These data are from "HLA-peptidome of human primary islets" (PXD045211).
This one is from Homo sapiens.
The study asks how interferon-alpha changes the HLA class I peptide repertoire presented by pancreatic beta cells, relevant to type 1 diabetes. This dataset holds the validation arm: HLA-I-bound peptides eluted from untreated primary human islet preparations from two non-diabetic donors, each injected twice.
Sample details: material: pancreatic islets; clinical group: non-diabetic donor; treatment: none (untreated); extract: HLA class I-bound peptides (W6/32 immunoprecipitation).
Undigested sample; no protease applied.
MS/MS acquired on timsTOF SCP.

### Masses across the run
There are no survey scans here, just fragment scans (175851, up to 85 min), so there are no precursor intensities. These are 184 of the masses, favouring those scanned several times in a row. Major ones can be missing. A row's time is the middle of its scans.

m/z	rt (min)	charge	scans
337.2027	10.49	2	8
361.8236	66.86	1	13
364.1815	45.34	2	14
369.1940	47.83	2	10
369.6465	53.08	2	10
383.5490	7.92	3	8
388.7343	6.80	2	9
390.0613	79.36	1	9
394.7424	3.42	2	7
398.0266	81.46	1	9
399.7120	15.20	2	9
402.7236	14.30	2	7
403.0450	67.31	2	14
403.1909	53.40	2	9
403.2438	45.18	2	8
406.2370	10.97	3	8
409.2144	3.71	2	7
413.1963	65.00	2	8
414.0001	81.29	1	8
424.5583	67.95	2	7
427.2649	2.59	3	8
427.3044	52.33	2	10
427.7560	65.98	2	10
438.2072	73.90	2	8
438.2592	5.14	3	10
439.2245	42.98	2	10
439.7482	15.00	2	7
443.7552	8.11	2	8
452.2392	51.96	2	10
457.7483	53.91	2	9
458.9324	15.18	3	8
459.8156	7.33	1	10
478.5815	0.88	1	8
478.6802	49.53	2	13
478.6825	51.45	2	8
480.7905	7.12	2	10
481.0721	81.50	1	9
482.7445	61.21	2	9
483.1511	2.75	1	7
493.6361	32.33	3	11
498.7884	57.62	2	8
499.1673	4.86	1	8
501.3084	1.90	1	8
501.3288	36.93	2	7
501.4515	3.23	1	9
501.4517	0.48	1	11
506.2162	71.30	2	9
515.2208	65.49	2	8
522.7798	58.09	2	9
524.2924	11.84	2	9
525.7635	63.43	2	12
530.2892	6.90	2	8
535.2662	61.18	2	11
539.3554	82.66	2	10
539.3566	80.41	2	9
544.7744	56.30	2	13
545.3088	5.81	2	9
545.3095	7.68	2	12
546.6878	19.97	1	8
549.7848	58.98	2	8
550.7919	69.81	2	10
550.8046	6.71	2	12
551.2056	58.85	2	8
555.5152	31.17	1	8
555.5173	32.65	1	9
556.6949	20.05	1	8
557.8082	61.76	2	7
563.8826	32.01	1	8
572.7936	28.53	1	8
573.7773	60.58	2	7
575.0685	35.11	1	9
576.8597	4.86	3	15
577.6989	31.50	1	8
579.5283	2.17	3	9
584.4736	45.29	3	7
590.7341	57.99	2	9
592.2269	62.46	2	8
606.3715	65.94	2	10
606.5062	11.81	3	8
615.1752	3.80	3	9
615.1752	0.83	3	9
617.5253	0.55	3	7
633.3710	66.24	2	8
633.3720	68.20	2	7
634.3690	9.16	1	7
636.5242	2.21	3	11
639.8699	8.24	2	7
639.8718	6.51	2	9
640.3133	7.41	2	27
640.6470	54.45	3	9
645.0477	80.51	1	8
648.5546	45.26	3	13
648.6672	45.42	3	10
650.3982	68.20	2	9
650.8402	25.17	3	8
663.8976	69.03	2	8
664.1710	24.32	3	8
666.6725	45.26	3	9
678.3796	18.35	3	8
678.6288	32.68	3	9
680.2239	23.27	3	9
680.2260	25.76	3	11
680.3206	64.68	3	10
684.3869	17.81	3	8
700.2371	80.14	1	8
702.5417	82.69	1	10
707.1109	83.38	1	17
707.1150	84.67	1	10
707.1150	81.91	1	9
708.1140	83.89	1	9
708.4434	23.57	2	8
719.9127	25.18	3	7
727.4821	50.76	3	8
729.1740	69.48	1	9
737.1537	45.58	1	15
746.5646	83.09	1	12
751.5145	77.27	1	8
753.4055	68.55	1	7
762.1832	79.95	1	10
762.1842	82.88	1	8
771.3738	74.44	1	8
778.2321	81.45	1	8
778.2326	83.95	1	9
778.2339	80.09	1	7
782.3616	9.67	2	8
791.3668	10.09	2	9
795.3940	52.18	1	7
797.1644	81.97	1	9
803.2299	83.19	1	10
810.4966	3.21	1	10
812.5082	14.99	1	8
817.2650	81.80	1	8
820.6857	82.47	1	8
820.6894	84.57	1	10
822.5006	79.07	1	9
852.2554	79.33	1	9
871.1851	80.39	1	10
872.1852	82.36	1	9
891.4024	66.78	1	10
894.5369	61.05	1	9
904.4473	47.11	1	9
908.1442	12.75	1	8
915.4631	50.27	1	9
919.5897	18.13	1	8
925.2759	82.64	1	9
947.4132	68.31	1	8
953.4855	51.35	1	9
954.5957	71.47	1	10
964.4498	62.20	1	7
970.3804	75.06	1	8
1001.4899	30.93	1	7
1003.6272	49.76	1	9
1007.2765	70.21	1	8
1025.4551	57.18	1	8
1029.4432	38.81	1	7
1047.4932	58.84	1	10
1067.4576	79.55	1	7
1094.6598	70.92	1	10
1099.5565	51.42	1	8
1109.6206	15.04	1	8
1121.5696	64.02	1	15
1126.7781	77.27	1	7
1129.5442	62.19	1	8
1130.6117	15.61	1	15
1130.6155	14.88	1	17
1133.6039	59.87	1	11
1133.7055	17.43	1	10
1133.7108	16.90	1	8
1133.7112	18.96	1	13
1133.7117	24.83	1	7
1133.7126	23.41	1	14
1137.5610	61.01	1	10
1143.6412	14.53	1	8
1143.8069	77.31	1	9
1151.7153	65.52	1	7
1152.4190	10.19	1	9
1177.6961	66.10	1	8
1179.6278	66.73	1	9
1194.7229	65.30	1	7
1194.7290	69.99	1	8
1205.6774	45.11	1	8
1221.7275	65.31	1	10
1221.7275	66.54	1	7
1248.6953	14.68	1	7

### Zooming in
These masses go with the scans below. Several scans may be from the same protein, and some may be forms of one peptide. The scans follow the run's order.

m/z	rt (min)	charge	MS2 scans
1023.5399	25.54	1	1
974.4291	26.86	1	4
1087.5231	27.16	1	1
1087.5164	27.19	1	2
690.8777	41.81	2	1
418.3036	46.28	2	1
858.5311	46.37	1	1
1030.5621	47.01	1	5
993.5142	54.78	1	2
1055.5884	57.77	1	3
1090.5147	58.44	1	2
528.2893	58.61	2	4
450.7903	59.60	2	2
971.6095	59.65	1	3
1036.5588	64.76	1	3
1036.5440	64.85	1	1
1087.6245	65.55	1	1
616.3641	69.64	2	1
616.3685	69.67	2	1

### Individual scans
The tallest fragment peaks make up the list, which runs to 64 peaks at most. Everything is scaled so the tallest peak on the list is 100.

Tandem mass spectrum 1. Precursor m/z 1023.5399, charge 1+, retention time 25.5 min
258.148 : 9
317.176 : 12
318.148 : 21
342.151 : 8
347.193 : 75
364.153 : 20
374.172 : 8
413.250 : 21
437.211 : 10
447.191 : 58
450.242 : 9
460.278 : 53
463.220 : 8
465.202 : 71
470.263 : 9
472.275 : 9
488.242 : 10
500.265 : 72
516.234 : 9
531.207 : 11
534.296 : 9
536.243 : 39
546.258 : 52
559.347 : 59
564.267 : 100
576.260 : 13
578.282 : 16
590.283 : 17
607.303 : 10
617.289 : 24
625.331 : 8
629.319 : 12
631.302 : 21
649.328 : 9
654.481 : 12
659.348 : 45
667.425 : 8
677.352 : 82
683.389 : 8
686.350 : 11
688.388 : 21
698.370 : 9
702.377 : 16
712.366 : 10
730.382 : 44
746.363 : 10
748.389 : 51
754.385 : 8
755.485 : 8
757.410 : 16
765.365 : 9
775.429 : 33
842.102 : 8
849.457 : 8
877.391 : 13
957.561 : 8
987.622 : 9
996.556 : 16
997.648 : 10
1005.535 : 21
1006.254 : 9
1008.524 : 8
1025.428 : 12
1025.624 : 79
Marked peaks:
mz,ion
347.193,y3
460.278,y4
559.347,y5
688.388,y6
775.429,y7
465.202,b4
564.267,b5
677.352,b6
748.389,b7
258.148,y2-H2O
757.410,y7-H2O
447.191,b4-H2O
546.258,b5-H2O
659.348,b6-H2O
730.382,b7-H2O
437.211,a4
1005.535,p-H2O
364.153,internal-FSE
463.220,internal-FSEV
Top hit: TFSEVLAEK
P(correct): 99%
Alternative assignments: none found
Protein: Zinc finger CCCH domain-containing protein 11A (ZC3H11A, O75152)

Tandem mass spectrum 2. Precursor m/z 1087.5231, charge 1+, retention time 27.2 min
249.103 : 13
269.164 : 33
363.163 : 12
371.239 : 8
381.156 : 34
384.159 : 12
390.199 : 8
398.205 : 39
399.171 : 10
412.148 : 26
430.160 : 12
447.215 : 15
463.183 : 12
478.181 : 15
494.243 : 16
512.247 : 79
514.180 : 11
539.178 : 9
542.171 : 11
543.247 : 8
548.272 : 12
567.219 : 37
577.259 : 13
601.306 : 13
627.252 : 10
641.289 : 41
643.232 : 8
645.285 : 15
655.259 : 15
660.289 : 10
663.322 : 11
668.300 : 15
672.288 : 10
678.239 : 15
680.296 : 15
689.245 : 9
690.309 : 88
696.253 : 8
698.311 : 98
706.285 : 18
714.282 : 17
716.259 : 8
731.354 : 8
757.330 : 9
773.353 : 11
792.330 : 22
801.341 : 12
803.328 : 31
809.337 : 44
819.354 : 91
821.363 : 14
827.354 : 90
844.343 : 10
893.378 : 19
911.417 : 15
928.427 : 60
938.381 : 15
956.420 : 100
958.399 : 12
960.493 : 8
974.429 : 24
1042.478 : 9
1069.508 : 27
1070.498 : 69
Marked peaks:
mz,ion
269.164,y2
398.205,y3
512.247,y4
641.289,y5
698.311,y6
827.354,y7
974.429,y8
390.199,b3
690.309,b6
819.354,b7
956.420,b8
494.243,y4-H2O
680.296,y6-H2O
809.337,y7-H2O
801.341,b7-H2O
928.427,a8
1069.508,p-H2O
381.156,internal-NEH
430.160,internal-EGEN
463.183,internal-FEGE
Top hit: LFEGENEHL
P(correct): 99%
Alternative assignments: none found
Protein: Ras GTPase-activating-like protein IQGAP2 (IQGAP2, Q13576)

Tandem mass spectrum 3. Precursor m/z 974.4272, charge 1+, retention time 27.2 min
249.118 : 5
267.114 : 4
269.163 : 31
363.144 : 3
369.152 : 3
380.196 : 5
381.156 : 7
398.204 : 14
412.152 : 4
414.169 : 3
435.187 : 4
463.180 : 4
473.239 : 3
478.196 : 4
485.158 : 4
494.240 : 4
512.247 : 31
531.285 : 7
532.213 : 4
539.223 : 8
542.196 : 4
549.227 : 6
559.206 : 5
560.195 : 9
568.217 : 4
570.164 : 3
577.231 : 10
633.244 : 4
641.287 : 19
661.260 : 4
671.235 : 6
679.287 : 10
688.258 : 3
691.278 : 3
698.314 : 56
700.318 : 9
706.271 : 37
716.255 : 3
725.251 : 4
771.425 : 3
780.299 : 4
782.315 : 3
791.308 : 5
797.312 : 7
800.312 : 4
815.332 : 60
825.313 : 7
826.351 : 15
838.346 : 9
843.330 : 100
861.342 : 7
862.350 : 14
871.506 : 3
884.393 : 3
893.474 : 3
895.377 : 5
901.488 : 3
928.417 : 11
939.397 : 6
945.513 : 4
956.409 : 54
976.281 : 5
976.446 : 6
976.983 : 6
Against scan 2, this peptide measures about 113.10 Da lighter. Shared peaks include scan 2's y2, y3, y4, y5 and y6. Moved by the same mass: that scan's b7 to 706.271 (b6 here), b8 to 843.330 (b7 here).
Marked peaks:
mz,ion
269.163,y2
398.204,y3
512.247,y4
641.287,y5
698.314,y6
463.180,b4
577.231,b5
706.271,b6
843.330,b7
380.196,y3-H2O
494.240,y4-H2O
560.195,b5-NH3
688.258,b6-H2O
825.313,b7-H2O
435.187,a4
549.227,a5
815.332,a7
956.409,p-H2O
267.114,internal-EH
363.144,internal-NEH-H2O
381.156,internal-NEH
Top hit: FEGENEHL
P(correct): 99%
Alternative assignments: none found
Protein: Ras GTPase-activating-like protein IQGAP2 (IQGAP2, Q13576)

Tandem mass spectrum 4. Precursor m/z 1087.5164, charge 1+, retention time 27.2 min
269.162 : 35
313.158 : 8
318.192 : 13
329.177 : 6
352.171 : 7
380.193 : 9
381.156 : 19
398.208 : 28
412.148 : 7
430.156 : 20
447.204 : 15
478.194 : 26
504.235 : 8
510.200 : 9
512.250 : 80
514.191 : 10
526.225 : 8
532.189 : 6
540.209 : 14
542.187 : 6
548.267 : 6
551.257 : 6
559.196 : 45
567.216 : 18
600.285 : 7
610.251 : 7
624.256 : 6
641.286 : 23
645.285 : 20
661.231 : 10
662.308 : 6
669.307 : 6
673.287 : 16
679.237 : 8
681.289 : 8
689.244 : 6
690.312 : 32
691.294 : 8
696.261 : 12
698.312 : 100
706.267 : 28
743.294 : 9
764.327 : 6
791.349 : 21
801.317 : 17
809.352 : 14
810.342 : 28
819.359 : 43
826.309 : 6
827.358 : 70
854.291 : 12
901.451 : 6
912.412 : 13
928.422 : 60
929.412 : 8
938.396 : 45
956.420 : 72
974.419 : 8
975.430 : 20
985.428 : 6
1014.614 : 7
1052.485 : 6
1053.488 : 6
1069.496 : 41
The same precursor as scan 2 and at about the same time. Recurring here: that scan's b8, y2, y3, y4, y5, y6, y7 and y8.
Marked peaks:
mz,ion
269.162,y2
398.208,y3
512.250,y4
641.286,y5
698.312,y6
827.358,y7
974.419,y8
690.312,b6
819.359,b7
956.420,b8
380.193,y3-H2O
624.256,y5-NH3
681.289,y6-NH3
809.352,y7-H2O
810.342,y7-NH3
673.287,b6-NH3
938.396,b8-H2O
662.308,a6
928.422,a8
1069.496,p-H2O
381.156,internal-NEH
430.156,internal-EGEN
510.200,internal-ENEH
929.412,a8 13C
Top hit: LFEGENEHL
P(correct): 99%
Alternative assignments: none found
Protein: Ras GTPase-activating-like protein IQGAP2 (IQGAP2, Q13576)

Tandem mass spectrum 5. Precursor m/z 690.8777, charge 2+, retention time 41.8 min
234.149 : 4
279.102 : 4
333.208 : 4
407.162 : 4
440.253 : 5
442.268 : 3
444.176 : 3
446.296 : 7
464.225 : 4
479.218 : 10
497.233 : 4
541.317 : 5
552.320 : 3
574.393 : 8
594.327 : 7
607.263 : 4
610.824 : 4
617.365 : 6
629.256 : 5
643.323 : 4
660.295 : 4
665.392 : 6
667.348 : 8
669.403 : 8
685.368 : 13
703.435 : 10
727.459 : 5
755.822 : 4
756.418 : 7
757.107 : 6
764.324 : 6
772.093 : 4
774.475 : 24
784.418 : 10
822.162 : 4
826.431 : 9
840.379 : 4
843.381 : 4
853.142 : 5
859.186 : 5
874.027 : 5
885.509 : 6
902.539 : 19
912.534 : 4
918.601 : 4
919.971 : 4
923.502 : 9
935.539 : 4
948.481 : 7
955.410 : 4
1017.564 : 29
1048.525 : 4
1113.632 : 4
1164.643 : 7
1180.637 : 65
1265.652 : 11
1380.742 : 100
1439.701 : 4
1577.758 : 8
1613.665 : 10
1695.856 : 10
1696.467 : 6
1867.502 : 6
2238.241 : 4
Marked peaks:
mz,ion
234.149,y2
333.208,y3
446.296,y4
574.393,y5
703.435,y6
774.475,y7
902.539,y8
1017.564,y9
1180.637,y10
479.218,b4
607.263,b5
1048.525,b9
885.509,y8-NH3
660.295,b6-H2O
1380.742,p
407.162,internal-YDQ
442.268,internal-AEKL
444.176,internal-DQAE
Top hit: SLYDQAEKLVSK
P(correct): 99%
Alternative assignments: none found
Protein: 26S proteasome non-ATPase regulatory subunit 3 (PSMD3, O43242)

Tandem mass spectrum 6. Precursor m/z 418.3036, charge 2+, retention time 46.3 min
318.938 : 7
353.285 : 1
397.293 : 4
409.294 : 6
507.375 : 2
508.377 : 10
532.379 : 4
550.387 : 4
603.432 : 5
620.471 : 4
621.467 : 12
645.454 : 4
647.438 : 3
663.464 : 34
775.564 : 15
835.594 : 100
Marked peaks: -
Top hit: unassigned

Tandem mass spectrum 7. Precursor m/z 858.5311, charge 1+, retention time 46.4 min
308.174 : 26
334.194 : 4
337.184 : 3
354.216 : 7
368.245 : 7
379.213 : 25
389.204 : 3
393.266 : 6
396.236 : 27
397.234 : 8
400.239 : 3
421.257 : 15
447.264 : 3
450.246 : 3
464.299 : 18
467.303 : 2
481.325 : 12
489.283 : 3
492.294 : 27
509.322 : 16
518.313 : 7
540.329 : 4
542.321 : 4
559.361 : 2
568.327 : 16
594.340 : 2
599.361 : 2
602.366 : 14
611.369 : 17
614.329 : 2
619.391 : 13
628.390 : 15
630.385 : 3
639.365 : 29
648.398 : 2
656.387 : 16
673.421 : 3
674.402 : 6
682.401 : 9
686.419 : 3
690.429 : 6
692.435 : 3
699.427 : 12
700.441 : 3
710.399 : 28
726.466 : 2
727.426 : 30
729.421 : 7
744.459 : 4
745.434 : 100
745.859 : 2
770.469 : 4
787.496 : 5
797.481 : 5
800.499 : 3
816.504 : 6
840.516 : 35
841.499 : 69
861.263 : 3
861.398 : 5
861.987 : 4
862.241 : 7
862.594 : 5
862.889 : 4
Marked peaks:
mz,ion
619.391,y5
690.429,y6
787.496,y7
396.236,b4
509.322,b5
656.387,b6
727.426,b7
602.366,y5-NH3
770.469,y7-NH3
379.213,b4-NH3
492.294,b5-NH3
639.365,b6-NH3
710.399,b7-NH3
368.245,a4
481.325,a5
628.390,a6
699.427,a7
840.516,p-H2O
841.499,p-NH3
397.234,b4 13C
700.441,a7 13C
Top hit: APARLFAL
P(correct): 99%
Alternative assignments: none found
Protein: Syndecan-4 (SDC4, P31431)

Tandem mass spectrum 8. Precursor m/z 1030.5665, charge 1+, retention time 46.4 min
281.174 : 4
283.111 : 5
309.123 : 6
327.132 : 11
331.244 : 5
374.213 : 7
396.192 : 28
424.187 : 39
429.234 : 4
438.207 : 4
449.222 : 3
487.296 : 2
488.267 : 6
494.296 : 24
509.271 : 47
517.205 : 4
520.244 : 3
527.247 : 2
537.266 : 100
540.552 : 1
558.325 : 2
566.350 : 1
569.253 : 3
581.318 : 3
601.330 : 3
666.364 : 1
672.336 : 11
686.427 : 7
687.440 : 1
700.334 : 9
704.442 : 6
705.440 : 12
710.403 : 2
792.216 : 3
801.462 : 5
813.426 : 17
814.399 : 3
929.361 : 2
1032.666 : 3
Marked peaks:
mz,ion
331.244,y3
494.296,y4
704.442,y6
327.132,b3
424.187,b4
537.266,b5
700.334,b6
813.426,b7
801.462,y7-NH3
520.244,b5-NH3
396.192,a4
509.271,a5
672.336,a6
374.213,internal-PLY
487.296,internal-PLYL
558.325,internal-PLYLA
Top hit: (-17.03)-QTNPLYLAK
P(correct): 99%
Alternative assignments: none found
Protein: Ras GTPase-activating-like protein IQGAP2 (IQGAP2, Q13576)

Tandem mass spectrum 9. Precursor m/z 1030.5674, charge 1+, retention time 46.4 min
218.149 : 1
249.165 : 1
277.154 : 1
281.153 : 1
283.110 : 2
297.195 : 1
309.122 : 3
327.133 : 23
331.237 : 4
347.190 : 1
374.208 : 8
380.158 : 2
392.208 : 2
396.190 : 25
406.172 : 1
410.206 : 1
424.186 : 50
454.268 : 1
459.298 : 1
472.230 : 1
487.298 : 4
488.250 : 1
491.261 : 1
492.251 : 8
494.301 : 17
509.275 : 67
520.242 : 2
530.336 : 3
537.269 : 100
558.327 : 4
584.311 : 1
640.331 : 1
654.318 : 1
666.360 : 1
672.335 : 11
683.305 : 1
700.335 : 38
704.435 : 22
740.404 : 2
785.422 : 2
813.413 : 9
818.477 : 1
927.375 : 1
Same precursor as scan 8 and at about the same time. Shared peaks include that scan's b3, b4, b5, b6, b7, y3, y4 and y6.
Marked peaks:
mz,ion
218.149,y2
331.237,y3
494.301,y4
704.435,y6
818.477,y7
327.133,b3
424.186,b4
537.269,b5
700.335,b6
813.413,b7
406.172,b4-H2O
520.242,b5-NH3
683.305,b6-NH3
396.190,a4
509.275,a5
672.335,a6
785.422,a7
249.165,internal-LY-CO
277.154,internal-LY
374.208,internal-PLY
487.298,internal-PLYL
488.250,internal-NPLY
558.327,internal-PLYLA
Top hit: (-17.03)-QTNPLYLAK
P(correct): 99%
Alternative assignments: none found
Protein: Ras GTPase-activating-like protein IQGAP2 (IQGAP2, Q13576)

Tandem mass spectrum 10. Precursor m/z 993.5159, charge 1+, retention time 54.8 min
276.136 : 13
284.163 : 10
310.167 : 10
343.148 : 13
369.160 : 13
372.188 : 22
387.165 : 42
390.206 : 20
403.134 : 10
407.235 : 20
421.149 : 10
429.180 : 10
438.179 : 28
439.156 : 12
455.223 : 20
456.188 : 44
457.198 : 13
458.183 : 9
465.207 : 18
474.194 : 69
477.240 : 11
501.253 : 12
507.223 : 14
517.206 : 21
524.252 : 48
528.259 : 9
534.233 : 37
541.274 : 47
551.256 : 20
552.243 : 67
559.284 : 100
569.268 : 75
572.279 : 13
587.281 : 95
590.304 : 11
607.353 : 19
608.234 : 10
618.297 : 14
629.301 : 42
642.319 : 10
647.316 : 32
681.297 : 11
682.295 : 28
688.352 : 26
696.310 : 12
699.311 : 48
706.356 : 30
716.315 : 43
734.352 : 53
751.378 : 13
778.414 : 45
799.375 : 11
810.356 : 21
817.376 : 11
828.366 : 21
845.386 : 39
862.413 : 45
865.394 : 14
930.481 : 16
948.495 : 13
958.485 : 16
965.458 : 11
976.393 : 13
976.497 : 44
Marked peaks:
mz,ion
407.235,y3
607.353,y5
778.414,y7
387.165,b4
474.194,b5
587.281,b6
734.352,b7
862.413,b8
369.160,b4-H2O
456.188,b5-H2O
569.268,b6-H2O
845.386,b8-NH3
559.284,a6
706.356,a7
372.188,internal-GNSI
457.198,b5-H2O 13C
Top hit: SQGNSIFQI
P(correct): 99%
Alternative assignments: none found
Protein: Inosine-5'-monophosphate dehydrogenase 2 (IMPDH2, P12268)

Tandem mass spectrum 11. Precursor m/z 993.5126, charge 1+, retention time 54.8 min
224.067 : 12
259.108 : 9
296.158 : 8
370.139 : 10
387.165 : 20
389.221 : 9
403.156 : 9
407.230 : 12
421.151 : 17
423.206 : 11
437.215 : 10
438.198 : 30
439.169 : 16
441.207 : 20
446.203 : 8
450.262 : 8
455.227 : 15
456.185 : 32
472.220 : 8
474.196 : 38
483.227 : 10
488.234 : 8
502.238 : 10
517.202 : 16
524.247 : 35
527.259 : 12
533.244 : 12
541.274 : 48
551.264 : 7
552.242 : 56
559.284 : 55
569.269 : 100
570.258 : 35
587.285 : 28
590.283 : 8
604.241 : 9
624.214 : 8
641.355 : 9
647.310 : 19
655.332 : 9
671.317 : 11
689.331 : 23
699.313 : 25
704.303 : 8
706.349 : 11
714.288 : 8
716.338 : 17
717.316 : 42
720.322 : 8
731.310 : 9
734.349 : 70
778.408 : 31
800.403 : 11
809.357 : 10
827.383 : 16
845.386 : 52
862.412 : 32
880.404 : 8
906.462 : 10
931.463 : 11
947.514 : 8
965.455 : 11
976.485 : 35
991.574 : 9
The same precursor as scan 10 and at about the same time. The peaks in common include that scan's b4, b5, b6, b7, b8, y3 and y7.
Marked peaks:
mz,ion
407.230,y3
778.408,y7
906.462,y8
387.165,b4
474.196,b5
587.285,b6
734.349,b7
862.412,b8
389.221,y3-H2O
370.139,b4-NH3
456.185,b5-H2O
569.269,b6-H2O
570.258,b6-NH3
716.338,b7-H2O
717.316,b7-NH3
845.386,b8-NH3
446.203,a5
559.284,a6
706.349,a7
976.485,p-NH3
259.108,internal-GNS
Top hit: SQGNSIFQI
P(correct): 99%
Alternative assignments: none found
Protein: Inosine-5'-monophosphate dehydrogenase 2 (IMPDH2, P12268)

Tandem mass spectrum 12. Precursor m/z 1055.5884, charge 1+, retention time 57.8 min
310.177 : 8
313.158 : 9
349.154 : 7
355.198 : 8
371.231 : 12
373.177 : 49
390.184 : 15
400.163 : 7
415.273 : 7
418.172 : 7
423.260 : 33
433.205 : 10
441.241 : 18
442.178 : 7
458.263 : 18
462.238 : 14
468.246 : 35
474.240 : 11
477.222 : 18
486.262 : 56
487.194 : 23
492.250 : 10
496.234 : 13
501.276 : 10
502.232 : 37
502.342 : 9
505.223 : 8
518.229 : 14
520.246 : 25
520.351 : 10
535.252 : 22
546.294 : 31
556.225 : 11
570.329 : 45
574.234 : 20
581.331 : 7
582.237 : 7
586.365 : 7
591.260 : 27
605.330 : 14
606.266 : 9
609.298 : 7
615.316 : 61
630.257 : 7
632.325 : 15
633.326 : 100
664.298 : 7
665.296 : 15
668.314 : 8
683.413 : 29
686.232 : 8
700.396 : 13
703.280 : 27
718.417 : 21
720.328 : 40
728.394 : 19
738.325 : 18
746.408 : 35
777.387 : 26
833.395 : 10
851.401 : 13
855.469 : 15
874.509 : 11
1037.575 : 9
Marked peaks:
mz,ion
310.177,y2
423.260,y3
570.329,y4
683.413,y5
855.469,y7
373.177,b4
486.262,b5
633.326,b6
746.408,b7
874.509,b8
468.246,b5-H2O
615.316,b6-H2O
728.394,b7-H2O
458.263,a5
605.330,a6
718.417,a7
1037.575,p-H2O
433.205,internal-GDIF
502.342,internal-IFLK
Top hit: SIGDIFLKY
P(correct): 99%
Alternative assignments: none found
Protein: Protein ECT2 (ECT2, Q9H8V3)

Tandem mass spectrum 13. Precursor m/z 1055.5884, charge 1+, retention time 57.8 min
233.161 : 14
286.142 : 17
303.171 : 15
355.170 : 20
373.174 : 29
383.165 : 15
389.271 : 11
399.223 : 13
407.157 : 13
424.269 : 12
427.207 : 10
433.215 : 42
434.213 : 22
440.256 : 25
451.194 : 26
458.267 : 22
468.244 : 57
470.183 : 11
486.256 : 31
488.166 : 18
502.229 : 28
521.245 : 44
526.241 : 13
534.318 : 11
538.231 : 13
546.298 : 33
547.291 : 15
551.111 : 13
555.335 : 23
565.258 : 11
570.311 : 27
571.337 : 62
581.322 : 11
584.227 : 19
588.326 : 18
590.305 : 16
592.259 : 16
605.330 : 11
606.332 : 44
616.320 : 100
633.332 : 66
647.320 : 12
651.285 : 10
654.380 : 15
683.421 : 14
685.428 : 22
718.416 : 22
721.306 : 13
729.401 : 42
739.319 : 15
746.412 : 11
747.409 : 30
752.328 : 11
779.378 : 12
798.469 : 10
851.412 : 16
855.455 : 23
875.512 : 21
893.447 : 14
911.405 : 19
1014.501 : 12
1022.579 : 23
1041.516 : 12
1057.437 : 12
The same precursor as scan 12 and at about the same time. The peaks in common include that scan's b4, b5, b6, b7, y5 and y7.
Marked peaks:
mz,ion
570.311,y4
683.421,y5
798.469,y6
855.455,y7
373.174,b4
486.256,b5
633.332,b6
746.412,b7
355.170,b4-H2O
468.244,b5-H2O
458.267,a5
605.330,a6
718.416,a7
286.142,internal-IGD
399.223,internal-IGDI
433.215,internal-GDIF
434.213,internal-GDIF 13C
Top hit: SIGDIFLKY
P(correct): 99%
Alternative assignments: none found
Protein: Protein ECT2 (ECT2, Q9H8V3)

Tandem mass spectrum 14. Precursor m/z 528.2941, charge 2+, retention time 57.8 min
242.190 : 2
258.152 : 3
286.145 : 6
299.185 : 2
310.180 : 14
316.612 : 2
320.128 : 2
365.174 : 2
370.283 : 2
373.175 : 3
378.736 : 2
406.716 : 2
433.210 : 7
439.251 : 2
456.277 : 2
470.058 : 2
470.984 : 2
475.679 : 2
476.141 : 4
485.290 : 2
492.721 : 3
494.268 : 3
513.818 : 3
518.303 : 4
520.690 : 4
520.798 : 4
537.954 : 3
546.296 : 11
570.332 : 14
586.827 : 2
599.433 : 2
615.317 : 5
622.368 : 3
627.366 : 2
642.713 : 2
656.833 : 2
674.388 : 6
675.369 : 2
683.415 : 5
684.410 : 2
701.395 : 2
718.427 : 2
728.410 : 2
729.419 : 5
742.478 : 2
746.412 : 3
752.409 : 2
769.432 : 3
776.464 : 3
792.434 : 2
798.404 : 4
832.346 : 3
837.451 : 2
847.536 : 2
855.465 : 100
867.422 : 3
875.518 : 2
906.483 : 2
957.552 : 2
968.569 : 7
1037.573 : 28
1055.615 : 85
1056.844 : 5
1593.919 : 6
Same neutral mass as scan 12, at another charge and at about the same time. Shared peaks include that scan's b4, b7, y2, y4, y5 and y7.
Marked peaks:
mz,ion
310.180,y2
570.332,y4
683.415,y5
855.465,y7
968.569,y8
258.152,b3
373.175,b4
746.412,b7
837.451,y7-H2O
615.317,b6-H2O
728.410,b7-H2O
718.427,a7
286.145,internal-IGD
433.210,internal-GDIF
684.410,y5 13C
Top hit: SIGDIFLKY
P(correct): 98%
Alternative assignments: none found
Protein: Protein ECT2 (ECT2, Q9H8V3)

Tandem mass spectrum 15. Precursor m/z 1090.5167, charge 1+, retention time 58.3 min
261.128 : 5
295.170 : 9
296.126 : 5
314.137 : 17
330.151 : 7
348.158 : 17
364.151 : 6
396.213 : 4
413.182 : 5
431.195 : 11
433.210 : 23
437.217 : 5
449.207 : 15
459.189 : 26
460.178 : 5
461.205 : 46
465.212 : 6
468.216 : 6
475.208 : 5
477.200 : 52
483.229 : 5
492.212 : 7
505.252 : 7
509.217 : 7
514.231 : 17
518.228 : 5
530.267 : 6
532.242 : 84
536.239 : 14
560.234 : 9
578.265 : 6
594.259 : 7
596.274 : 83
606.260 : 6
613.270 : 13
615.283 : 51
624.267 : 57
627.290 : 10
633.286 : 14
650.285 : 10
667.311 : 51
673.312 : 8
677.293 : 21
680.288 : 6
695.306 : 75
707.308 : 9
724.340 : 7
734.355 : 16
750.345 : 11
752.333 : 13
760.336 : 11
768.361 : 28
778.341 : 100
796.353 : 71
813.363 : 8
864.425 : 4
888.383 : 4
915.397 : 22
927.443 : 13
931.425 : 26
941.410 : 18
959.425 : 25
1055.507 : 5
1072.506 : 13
Marked peaks:
mz,ion
295.170,y2
396.213,y3
927.443,y8
261.128,b2
348.158,b3
477.200,b4
624.267,b5
695.306,b6
796.353,b7
959.425,b8
459.189,b4-H2O
606.260,b5-H2O
677.293,b6-H2O
778.341,b7-H2O
941.410,b8-H2O
449.207,a4
596.274,a5
667.311,a6
768.361,a7
931.425,a8
1072.506,p-H2O
296.126,internal-PSE-H2O
314.137,internal-PSE
364.151,internal-SEF
461.205,internal-PSEF
483.229,internal-FATY
532.242,internal-PSEFA
633.286,internal-PSEFAT
Top hit: YPSEFATYL
P(correct): 99%
Alternative assignments: none found
Protein: Casein kinase I isoform delta (CSNK1D, P48730)

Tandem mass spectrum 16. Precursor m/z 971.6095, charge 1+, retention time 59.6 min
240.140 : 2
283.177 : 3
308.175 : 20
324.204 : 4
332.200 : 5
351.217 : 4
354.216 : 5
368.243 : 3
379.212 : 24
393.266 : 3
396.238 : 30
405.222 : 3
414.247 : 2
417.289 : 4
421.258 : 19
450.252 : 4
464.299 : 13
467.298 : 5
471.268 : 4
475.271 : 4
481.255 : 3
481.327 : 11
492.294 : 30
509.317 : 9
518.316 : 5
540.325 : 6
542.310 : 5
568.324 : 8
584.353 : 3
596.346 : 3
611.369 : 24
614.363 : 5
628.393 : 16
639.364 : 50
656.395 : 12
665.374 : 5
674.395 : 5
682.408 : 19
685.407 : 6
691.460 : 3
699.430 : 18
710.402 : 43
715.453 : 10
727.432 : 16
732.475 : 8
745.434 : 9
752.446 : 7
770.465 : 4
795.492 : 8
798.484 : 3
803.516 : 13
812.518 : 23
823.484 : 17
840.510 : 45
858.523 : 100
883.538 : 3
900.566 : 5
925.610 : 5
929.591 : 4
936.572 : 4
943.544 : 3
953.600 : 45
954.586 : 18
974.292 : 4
Compared with scan 7, the neutral mass is about 113.08 Da heavier. Recurring here: scan 7's b4, b5, b6 and b7. Shifted by that mass: that scan's y5 to 732.475 (y6 here), y6 to 803.516 (y7 here), y7 to 900.566 (y8 here).
Marked peaks:
mz,ion
732.475,y6
803.516,y7
900.566,y8
240.140,b3
396.238,b4
509.317,b5
656.395,b6
727.432,b7
840.510,b8
715.453,y6-NH3
883.538,y8-NH3
379.212,b4-NH3
492.294,b5-NH3
639.364,b6-NH3
710.402,b7-NH3
823.484,b8-NH3
368.243,a4
481.327,a5
628.393,a6
699.430,a7
812.518,a8
953.600,p-H2O
954.586,p-NH3
332.200,internal-LFA
Top hit: APARLFALL
P(correct): 99%
Alternative assignments: none found
Protein: Syndecan-4 (SDC4, P31431)

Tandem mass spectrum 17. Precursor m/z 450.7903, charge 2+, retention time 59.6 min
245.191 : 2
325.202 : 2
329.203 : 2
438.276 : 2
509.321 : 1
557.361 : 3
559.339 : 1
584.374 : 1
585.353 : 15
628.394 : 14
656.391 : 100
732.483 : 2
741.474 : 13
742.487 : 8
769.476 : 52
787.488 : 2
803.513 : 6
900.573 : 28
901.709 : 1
Relative to scan 16, the neutral mass is about 71.04 Da lighter. The peaks in common include scan 16's y6 and y7. Shifted by that mass: that scan's b4 to 325.202 (b3 here), b5 to 438.276 (b4 here), b6 to 585.353 (b5 here), b7 to 656.391 (b6 here), b8 to 769.476 (b7 here).
Marked peaks:
mz,ion
245.191,y2
732.483,y6
803.513,y7
325.202,b3
438.276,b4
585.353,b5
656.391,b6
769.476,b7
557.361,a5
628.394,a6
741.474,a7
900.573,p
742.487,a7 13C
Top hit: PARLFALL
P(correct): 99%
Alternative assignments: none found
Protein: Syndecan-4 (SDC4, P31431)

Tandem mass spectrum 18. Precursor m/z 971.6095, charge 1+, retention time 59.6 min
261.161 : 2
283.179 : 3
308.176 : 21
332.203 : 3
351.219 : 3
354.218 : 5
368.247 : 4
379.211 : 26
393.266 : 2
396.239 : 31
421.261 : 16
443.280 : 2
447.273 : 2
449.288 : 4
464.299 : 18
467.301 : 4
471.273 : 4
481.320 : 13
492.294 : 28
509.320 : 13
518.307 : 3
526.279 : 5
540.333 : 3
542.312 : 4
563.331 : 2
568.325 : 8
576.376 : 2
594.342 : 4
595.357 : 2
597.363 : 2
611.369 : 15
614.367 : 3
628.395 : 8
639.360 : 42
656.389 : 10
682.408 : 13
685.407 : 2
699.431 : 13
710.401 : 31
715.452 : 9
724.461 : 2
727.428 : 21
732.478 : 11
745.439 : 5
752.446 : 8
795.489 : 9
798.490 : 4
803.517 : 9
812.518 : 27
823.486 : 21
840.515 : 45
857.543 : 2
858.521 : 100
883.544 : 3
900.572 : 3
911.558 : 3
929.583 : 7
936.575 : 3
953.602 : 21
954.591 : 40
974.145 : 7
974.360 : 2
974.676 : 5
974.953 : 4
The same precursor as scan 16 and at about the same time. Recurring here: scan 16's b4, b5, b6, b7, b8, y6, y7 and y8.
Marked peaks:
mz,ion
576.376,y5
732.478,y6
803.517,y7
900.572,y8
396.239,b4
509.320,b5
656.389,b6
727.428,b7
840.515,b8
715.452,y6-NH3
883.544,y8-NH3
379.211,b4-NH3
492.294,b5-NH3
639.360,b6-NH3
710.401,b7-NH3
823.486,b8-NH3
368.247,a4
481.320,a5
628.395,a6
699.431,a7
812.518,a8
953.602,p-H2O
954.591,p-NH3
261.161,internal-LF
332.203,internal-LFA
Top hit: APARLFALL
P(correct): 99%
Alternative assignments: none found
Protein: Syndecan-4 (SDC4, P31431)

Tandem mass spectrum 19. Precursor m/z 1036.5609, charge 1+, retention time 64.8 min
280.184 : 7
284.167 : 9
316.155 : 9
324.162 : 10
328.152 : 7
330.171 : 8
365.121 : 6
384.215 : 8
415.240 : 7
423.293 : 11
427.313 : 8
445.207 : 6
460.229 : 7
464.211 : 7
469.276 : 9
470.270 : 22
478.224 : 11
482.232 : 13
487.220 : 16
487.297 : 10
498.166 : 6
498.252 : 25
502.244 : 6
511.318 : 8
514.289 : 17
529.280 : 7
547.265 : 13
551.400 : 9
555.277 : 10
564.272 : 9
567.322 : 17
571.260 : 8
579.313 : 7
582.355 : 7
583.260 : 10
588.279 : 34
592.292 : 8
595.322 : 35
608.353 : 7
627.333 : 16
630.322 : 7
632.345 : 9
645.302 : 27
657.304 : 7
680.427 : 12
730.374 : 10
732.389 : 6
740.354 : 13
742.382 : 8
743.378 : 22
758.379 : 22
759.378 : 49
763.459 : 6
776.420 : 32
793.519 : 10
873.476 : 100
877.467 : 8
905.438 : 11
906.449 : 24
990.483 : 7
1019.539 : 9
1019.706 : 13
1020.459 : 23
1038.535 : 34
Marked peaks:
mz,ion
776.420,y7
873.476,y8
487.220,b4
588.279,b5
645.302,b6
758.379,b7
905.438,b8
740.354,b7-H2O
730.374,a7
1019.539,p-NH3
324.162,internal-PPE
328.152,internal-PET
482.232,internal-PPETG
498.252,internal-PETGL
Top hit: YPPETGLFL
P(correct): 90%
Alternative assignments: none found
Protein: Tyrosine-protein kinase CSK (CSK, P41240)

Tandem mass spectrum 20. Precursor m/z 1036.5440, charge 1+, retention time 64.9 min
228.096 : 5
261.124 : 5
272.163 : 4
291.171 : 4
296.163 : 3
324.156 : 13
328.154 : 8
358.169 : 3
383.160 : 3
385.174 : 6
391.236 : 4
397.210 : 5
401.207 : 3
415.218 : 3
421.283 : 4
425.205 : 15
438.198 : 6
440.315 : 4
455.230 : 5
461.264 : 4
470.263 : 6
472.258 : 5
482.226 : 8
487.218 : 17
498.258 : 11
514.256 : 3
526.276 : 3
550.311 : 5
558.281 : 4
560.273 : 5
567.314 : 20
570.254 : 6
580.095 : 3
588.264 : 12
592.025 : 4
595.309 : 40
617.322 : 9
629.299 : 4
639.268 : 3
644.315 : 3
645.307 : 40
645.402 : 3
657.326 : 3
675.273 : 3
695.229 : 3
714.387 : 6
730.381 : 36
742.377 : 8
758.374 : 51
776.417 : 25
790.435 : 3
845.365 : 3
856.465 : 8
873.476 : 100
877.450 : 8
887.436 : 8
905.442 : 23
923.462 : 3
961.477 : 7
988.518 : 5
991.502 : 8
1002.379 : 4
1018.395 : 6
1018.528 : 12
The same precursor as scan 19 and at about the same time. Shared peaks include scan 19's b4, b7, b8, y7 and y8.
Marked peaks:
mz,ion
550.311,y5
776.417,y7
873.476,y8
261.124,b2
358.169,b3
487.218,b4
588.264,b5
758.374,b7
905.442,b8
570.254,b5-H2O
887.436,b8-H2O
560.273,a5
730.381,a7
877.450,a8
1018.528,p-H2O
272.163,internal-TGL
324.156,internal-PPE
328.154,internal-PET
385.174,internal-PETG
401.207,internal-ETGL
425.205,internal-PPET
482.226,internal-PPETG
498.258,internal-PETGL
595.309,internal-PPETGL
Top hit: YPPETGLFL
P(correct): 99%
Alternative assignments: none found
Protein: Tyrosine-protein kinase CSK (CSK, P41240)

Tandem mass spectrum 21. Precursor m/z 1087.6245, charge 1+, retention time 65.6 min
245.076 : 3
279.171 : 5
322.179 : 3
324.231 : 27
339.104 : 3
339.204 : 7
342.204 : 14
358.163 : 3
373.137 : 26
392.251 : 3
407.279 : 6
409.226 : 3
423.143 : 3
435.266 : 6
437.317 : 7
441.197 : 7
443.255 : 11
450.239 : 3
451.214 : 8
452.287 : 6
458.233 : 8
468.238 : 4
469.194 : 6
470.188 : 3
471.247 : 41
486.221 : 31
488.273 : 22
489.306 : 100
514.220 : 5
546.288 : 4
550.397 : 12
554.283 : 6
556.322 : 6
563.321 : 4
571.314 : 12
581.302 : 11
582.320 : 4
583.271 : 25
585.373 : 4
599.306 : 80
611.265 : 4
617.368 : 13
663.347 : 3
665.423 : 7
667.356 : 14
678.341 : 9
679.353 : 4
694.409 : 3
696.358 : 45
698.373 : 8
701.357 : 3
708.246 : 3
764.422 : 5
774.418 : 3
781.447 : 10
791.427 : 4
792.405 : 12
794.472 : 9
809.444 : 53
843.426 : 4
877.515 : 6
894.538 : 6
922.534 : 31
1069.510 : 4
Marked peaks:
mz,ion
279.171,y2
489.306,y4
617.368,y5
342.204,b3
471.247,b4
599.306,b5
696.358,b6
809.444,b7
922.534,b8
843.426,y7-H2O
791.427,b7-H2O
443.255,a4
571.314,a5
781.447,a7
894.538,a8
245.076,internal-DE
324.231,internal-PLI
339.204,internal-QPL
358.163,internal-IDE
373.137,internal-DEQ
452.287,internal-QPLI
470.188,internal-DEQP
486.221,internal-IDEQ
Top hit: IIDEQPLIF
P(correct): 99%
Alternative assignments: none found
Protein: LIM and senescent cell antigen-like-containing domain protein 1 (LIMS1, P48059)

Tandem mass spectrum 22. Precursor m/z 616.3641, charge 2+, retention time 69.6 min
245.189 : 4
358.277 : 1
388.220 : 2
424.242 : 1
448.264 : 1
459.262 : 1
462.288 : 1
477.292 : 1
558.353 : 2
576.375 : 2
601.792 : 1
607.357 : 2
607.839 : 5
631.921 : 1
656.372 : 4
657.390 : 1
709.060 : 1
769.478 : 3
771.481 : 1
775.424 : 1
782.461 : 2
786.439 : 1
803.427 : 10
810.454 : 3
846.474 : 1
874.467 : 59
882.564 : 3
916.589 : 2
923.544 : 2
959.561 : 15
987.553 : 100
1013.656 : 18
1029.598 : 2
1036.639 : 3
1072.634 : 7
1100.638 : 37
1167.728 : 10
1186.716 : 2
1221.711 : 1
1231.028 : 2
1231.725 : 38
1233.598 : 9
Compared with scan 17, the neutral mass is about 331.15 Da heavier. Recurring here: that scan's y2. Moved by the same mass: that scan's b6 to 987.553 (b9 here), b7 to 1100.638 (b10 here).
Marked peaks:
mz,ion
245.189,y2
358.277,y3
576.375,y5
916.589,y8
1013.656,y9
656.372,b6
803.427,b7
874.467,b8
987.553,b9
1100.638,b10
923.544,b9-CH4SO
1036.639,b10-CH4SO
775.424,a7
846.474,a8
959.561,a9
1072.634,a10
607.357,p-H2O^2
1231.725,p
Top hit: M(+15.99)APARLFALLL
P(correct): 99%
Alternative assignments: none found
Protein: Syndecan-4 (SDC4, P31431)

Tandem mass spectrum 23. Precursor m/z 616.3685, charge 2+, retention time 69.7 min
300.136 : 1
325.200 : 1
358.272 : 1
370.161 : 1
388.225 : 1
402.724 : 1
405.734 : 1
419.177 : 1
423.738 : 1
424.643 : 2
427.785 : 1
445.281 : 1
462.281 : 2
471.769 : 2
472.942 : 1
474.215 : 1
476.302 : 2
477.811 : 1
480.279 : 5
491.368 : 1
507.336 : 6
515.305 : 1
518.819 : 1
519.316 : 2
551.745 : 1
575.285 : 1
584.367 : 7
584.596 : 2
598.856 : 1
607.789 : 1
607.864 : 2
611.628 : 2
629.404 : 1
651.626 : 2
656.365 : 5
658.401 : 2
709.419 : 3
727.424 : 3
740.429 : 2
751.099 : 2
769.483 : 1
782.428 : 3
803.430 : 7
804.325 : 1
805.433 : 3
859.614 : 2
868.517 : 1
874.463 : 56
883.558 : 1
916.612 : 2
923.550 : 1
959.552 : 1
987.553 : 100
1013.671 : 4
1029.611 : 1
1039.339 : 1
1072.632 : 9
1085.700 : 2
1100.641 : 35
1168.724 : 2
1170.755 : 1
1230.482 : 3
Same precursor as scan 22 and at about the same time. The peaks in common include that scan's b6, b7, b8, b9, b10, y3 and y9.
Marked peaks:
mz,ion
358.272,y3
916.612,y8
1013.671,y9
507.336,y9^2
656.365,b6
803.430,b7
874.463,b8
987.553,b9
1100.641,b10
923.550,b9-CH4SO
959.552,a9
1072.632,a10
584.367,p-CH4SO^2
607.864,p-NH3^2
325.200,internal-PAR
445.281,internal-LFAL
Top hit: M(+15.99)APARLFALLL
P(correct): 99%
Alternative assignments: none found
Protein: Syndecan-4 (SDC4, P31431)

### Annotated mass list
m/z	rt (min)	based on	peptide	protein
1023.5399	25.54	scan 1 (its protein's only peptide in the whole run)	TFSEVLAEK	ZC3H11A (rests on one peptide)
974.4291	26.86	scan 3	FEGENEHL	IQGAP2
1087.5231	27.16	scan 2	LFEGENEHL	IQGAP2
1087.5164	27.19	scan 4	LFEGENEHL	IQGAP2
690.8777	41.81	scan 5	SLYDQAEKLVSK	PSMD3
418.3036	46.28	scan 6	unknown	-
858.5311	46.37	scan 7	APARLFAL	SDC4
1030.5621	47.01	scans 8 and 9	(-17.03)-QTNPLYLAK	IQGAP2
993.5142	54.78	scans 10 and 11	SQGNSIFQI	IMPDH2
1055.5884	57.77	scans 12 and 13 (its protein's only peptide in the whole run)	SIGDIFLKY	ECT2 (rests on one peptide)
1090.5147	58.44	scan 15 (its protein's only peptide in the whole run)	YPSEFATYL	CSNK1D (rests on one peptide)
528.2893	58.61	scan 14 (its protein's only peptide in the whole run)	SIGDIFLKY	ECT2 (rests on one peptide)
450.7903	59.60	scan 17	PARLFALL	SDC4
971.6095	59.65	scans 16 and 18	APARLFALL	SDC4
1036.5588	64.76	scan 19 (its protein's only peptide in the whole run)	YPPETGLFL	CSK (rests on one peptide)
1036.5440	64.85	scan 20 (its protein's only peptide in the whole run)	YPPETGLFL	CSK (rests on one peptide)
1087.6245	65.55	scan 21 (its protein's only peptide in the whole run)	IIDEQPLIF	LIMS1 (rests on one peptide)
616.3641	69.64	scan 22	M(+15.99)APARLFALLL	SDC4
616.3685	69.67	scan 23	M(+15.99)APARLFALLL	SDC4

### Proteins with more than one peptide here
- Scans 2, 3, 4, 8 and 9: 3 peptides of Ras GTPase-activating-like protein IQGAP2 (IQGAP2, Q13576). These scans cover residues 893-901 and 1153-1161 of its 1575 residues.
- Scans 7, 16, 17, 18, 22 and 23: 4 peptides of Syndecan-4 (SDC4, P31431). These scans cover residues 1-11 of its 198 residues.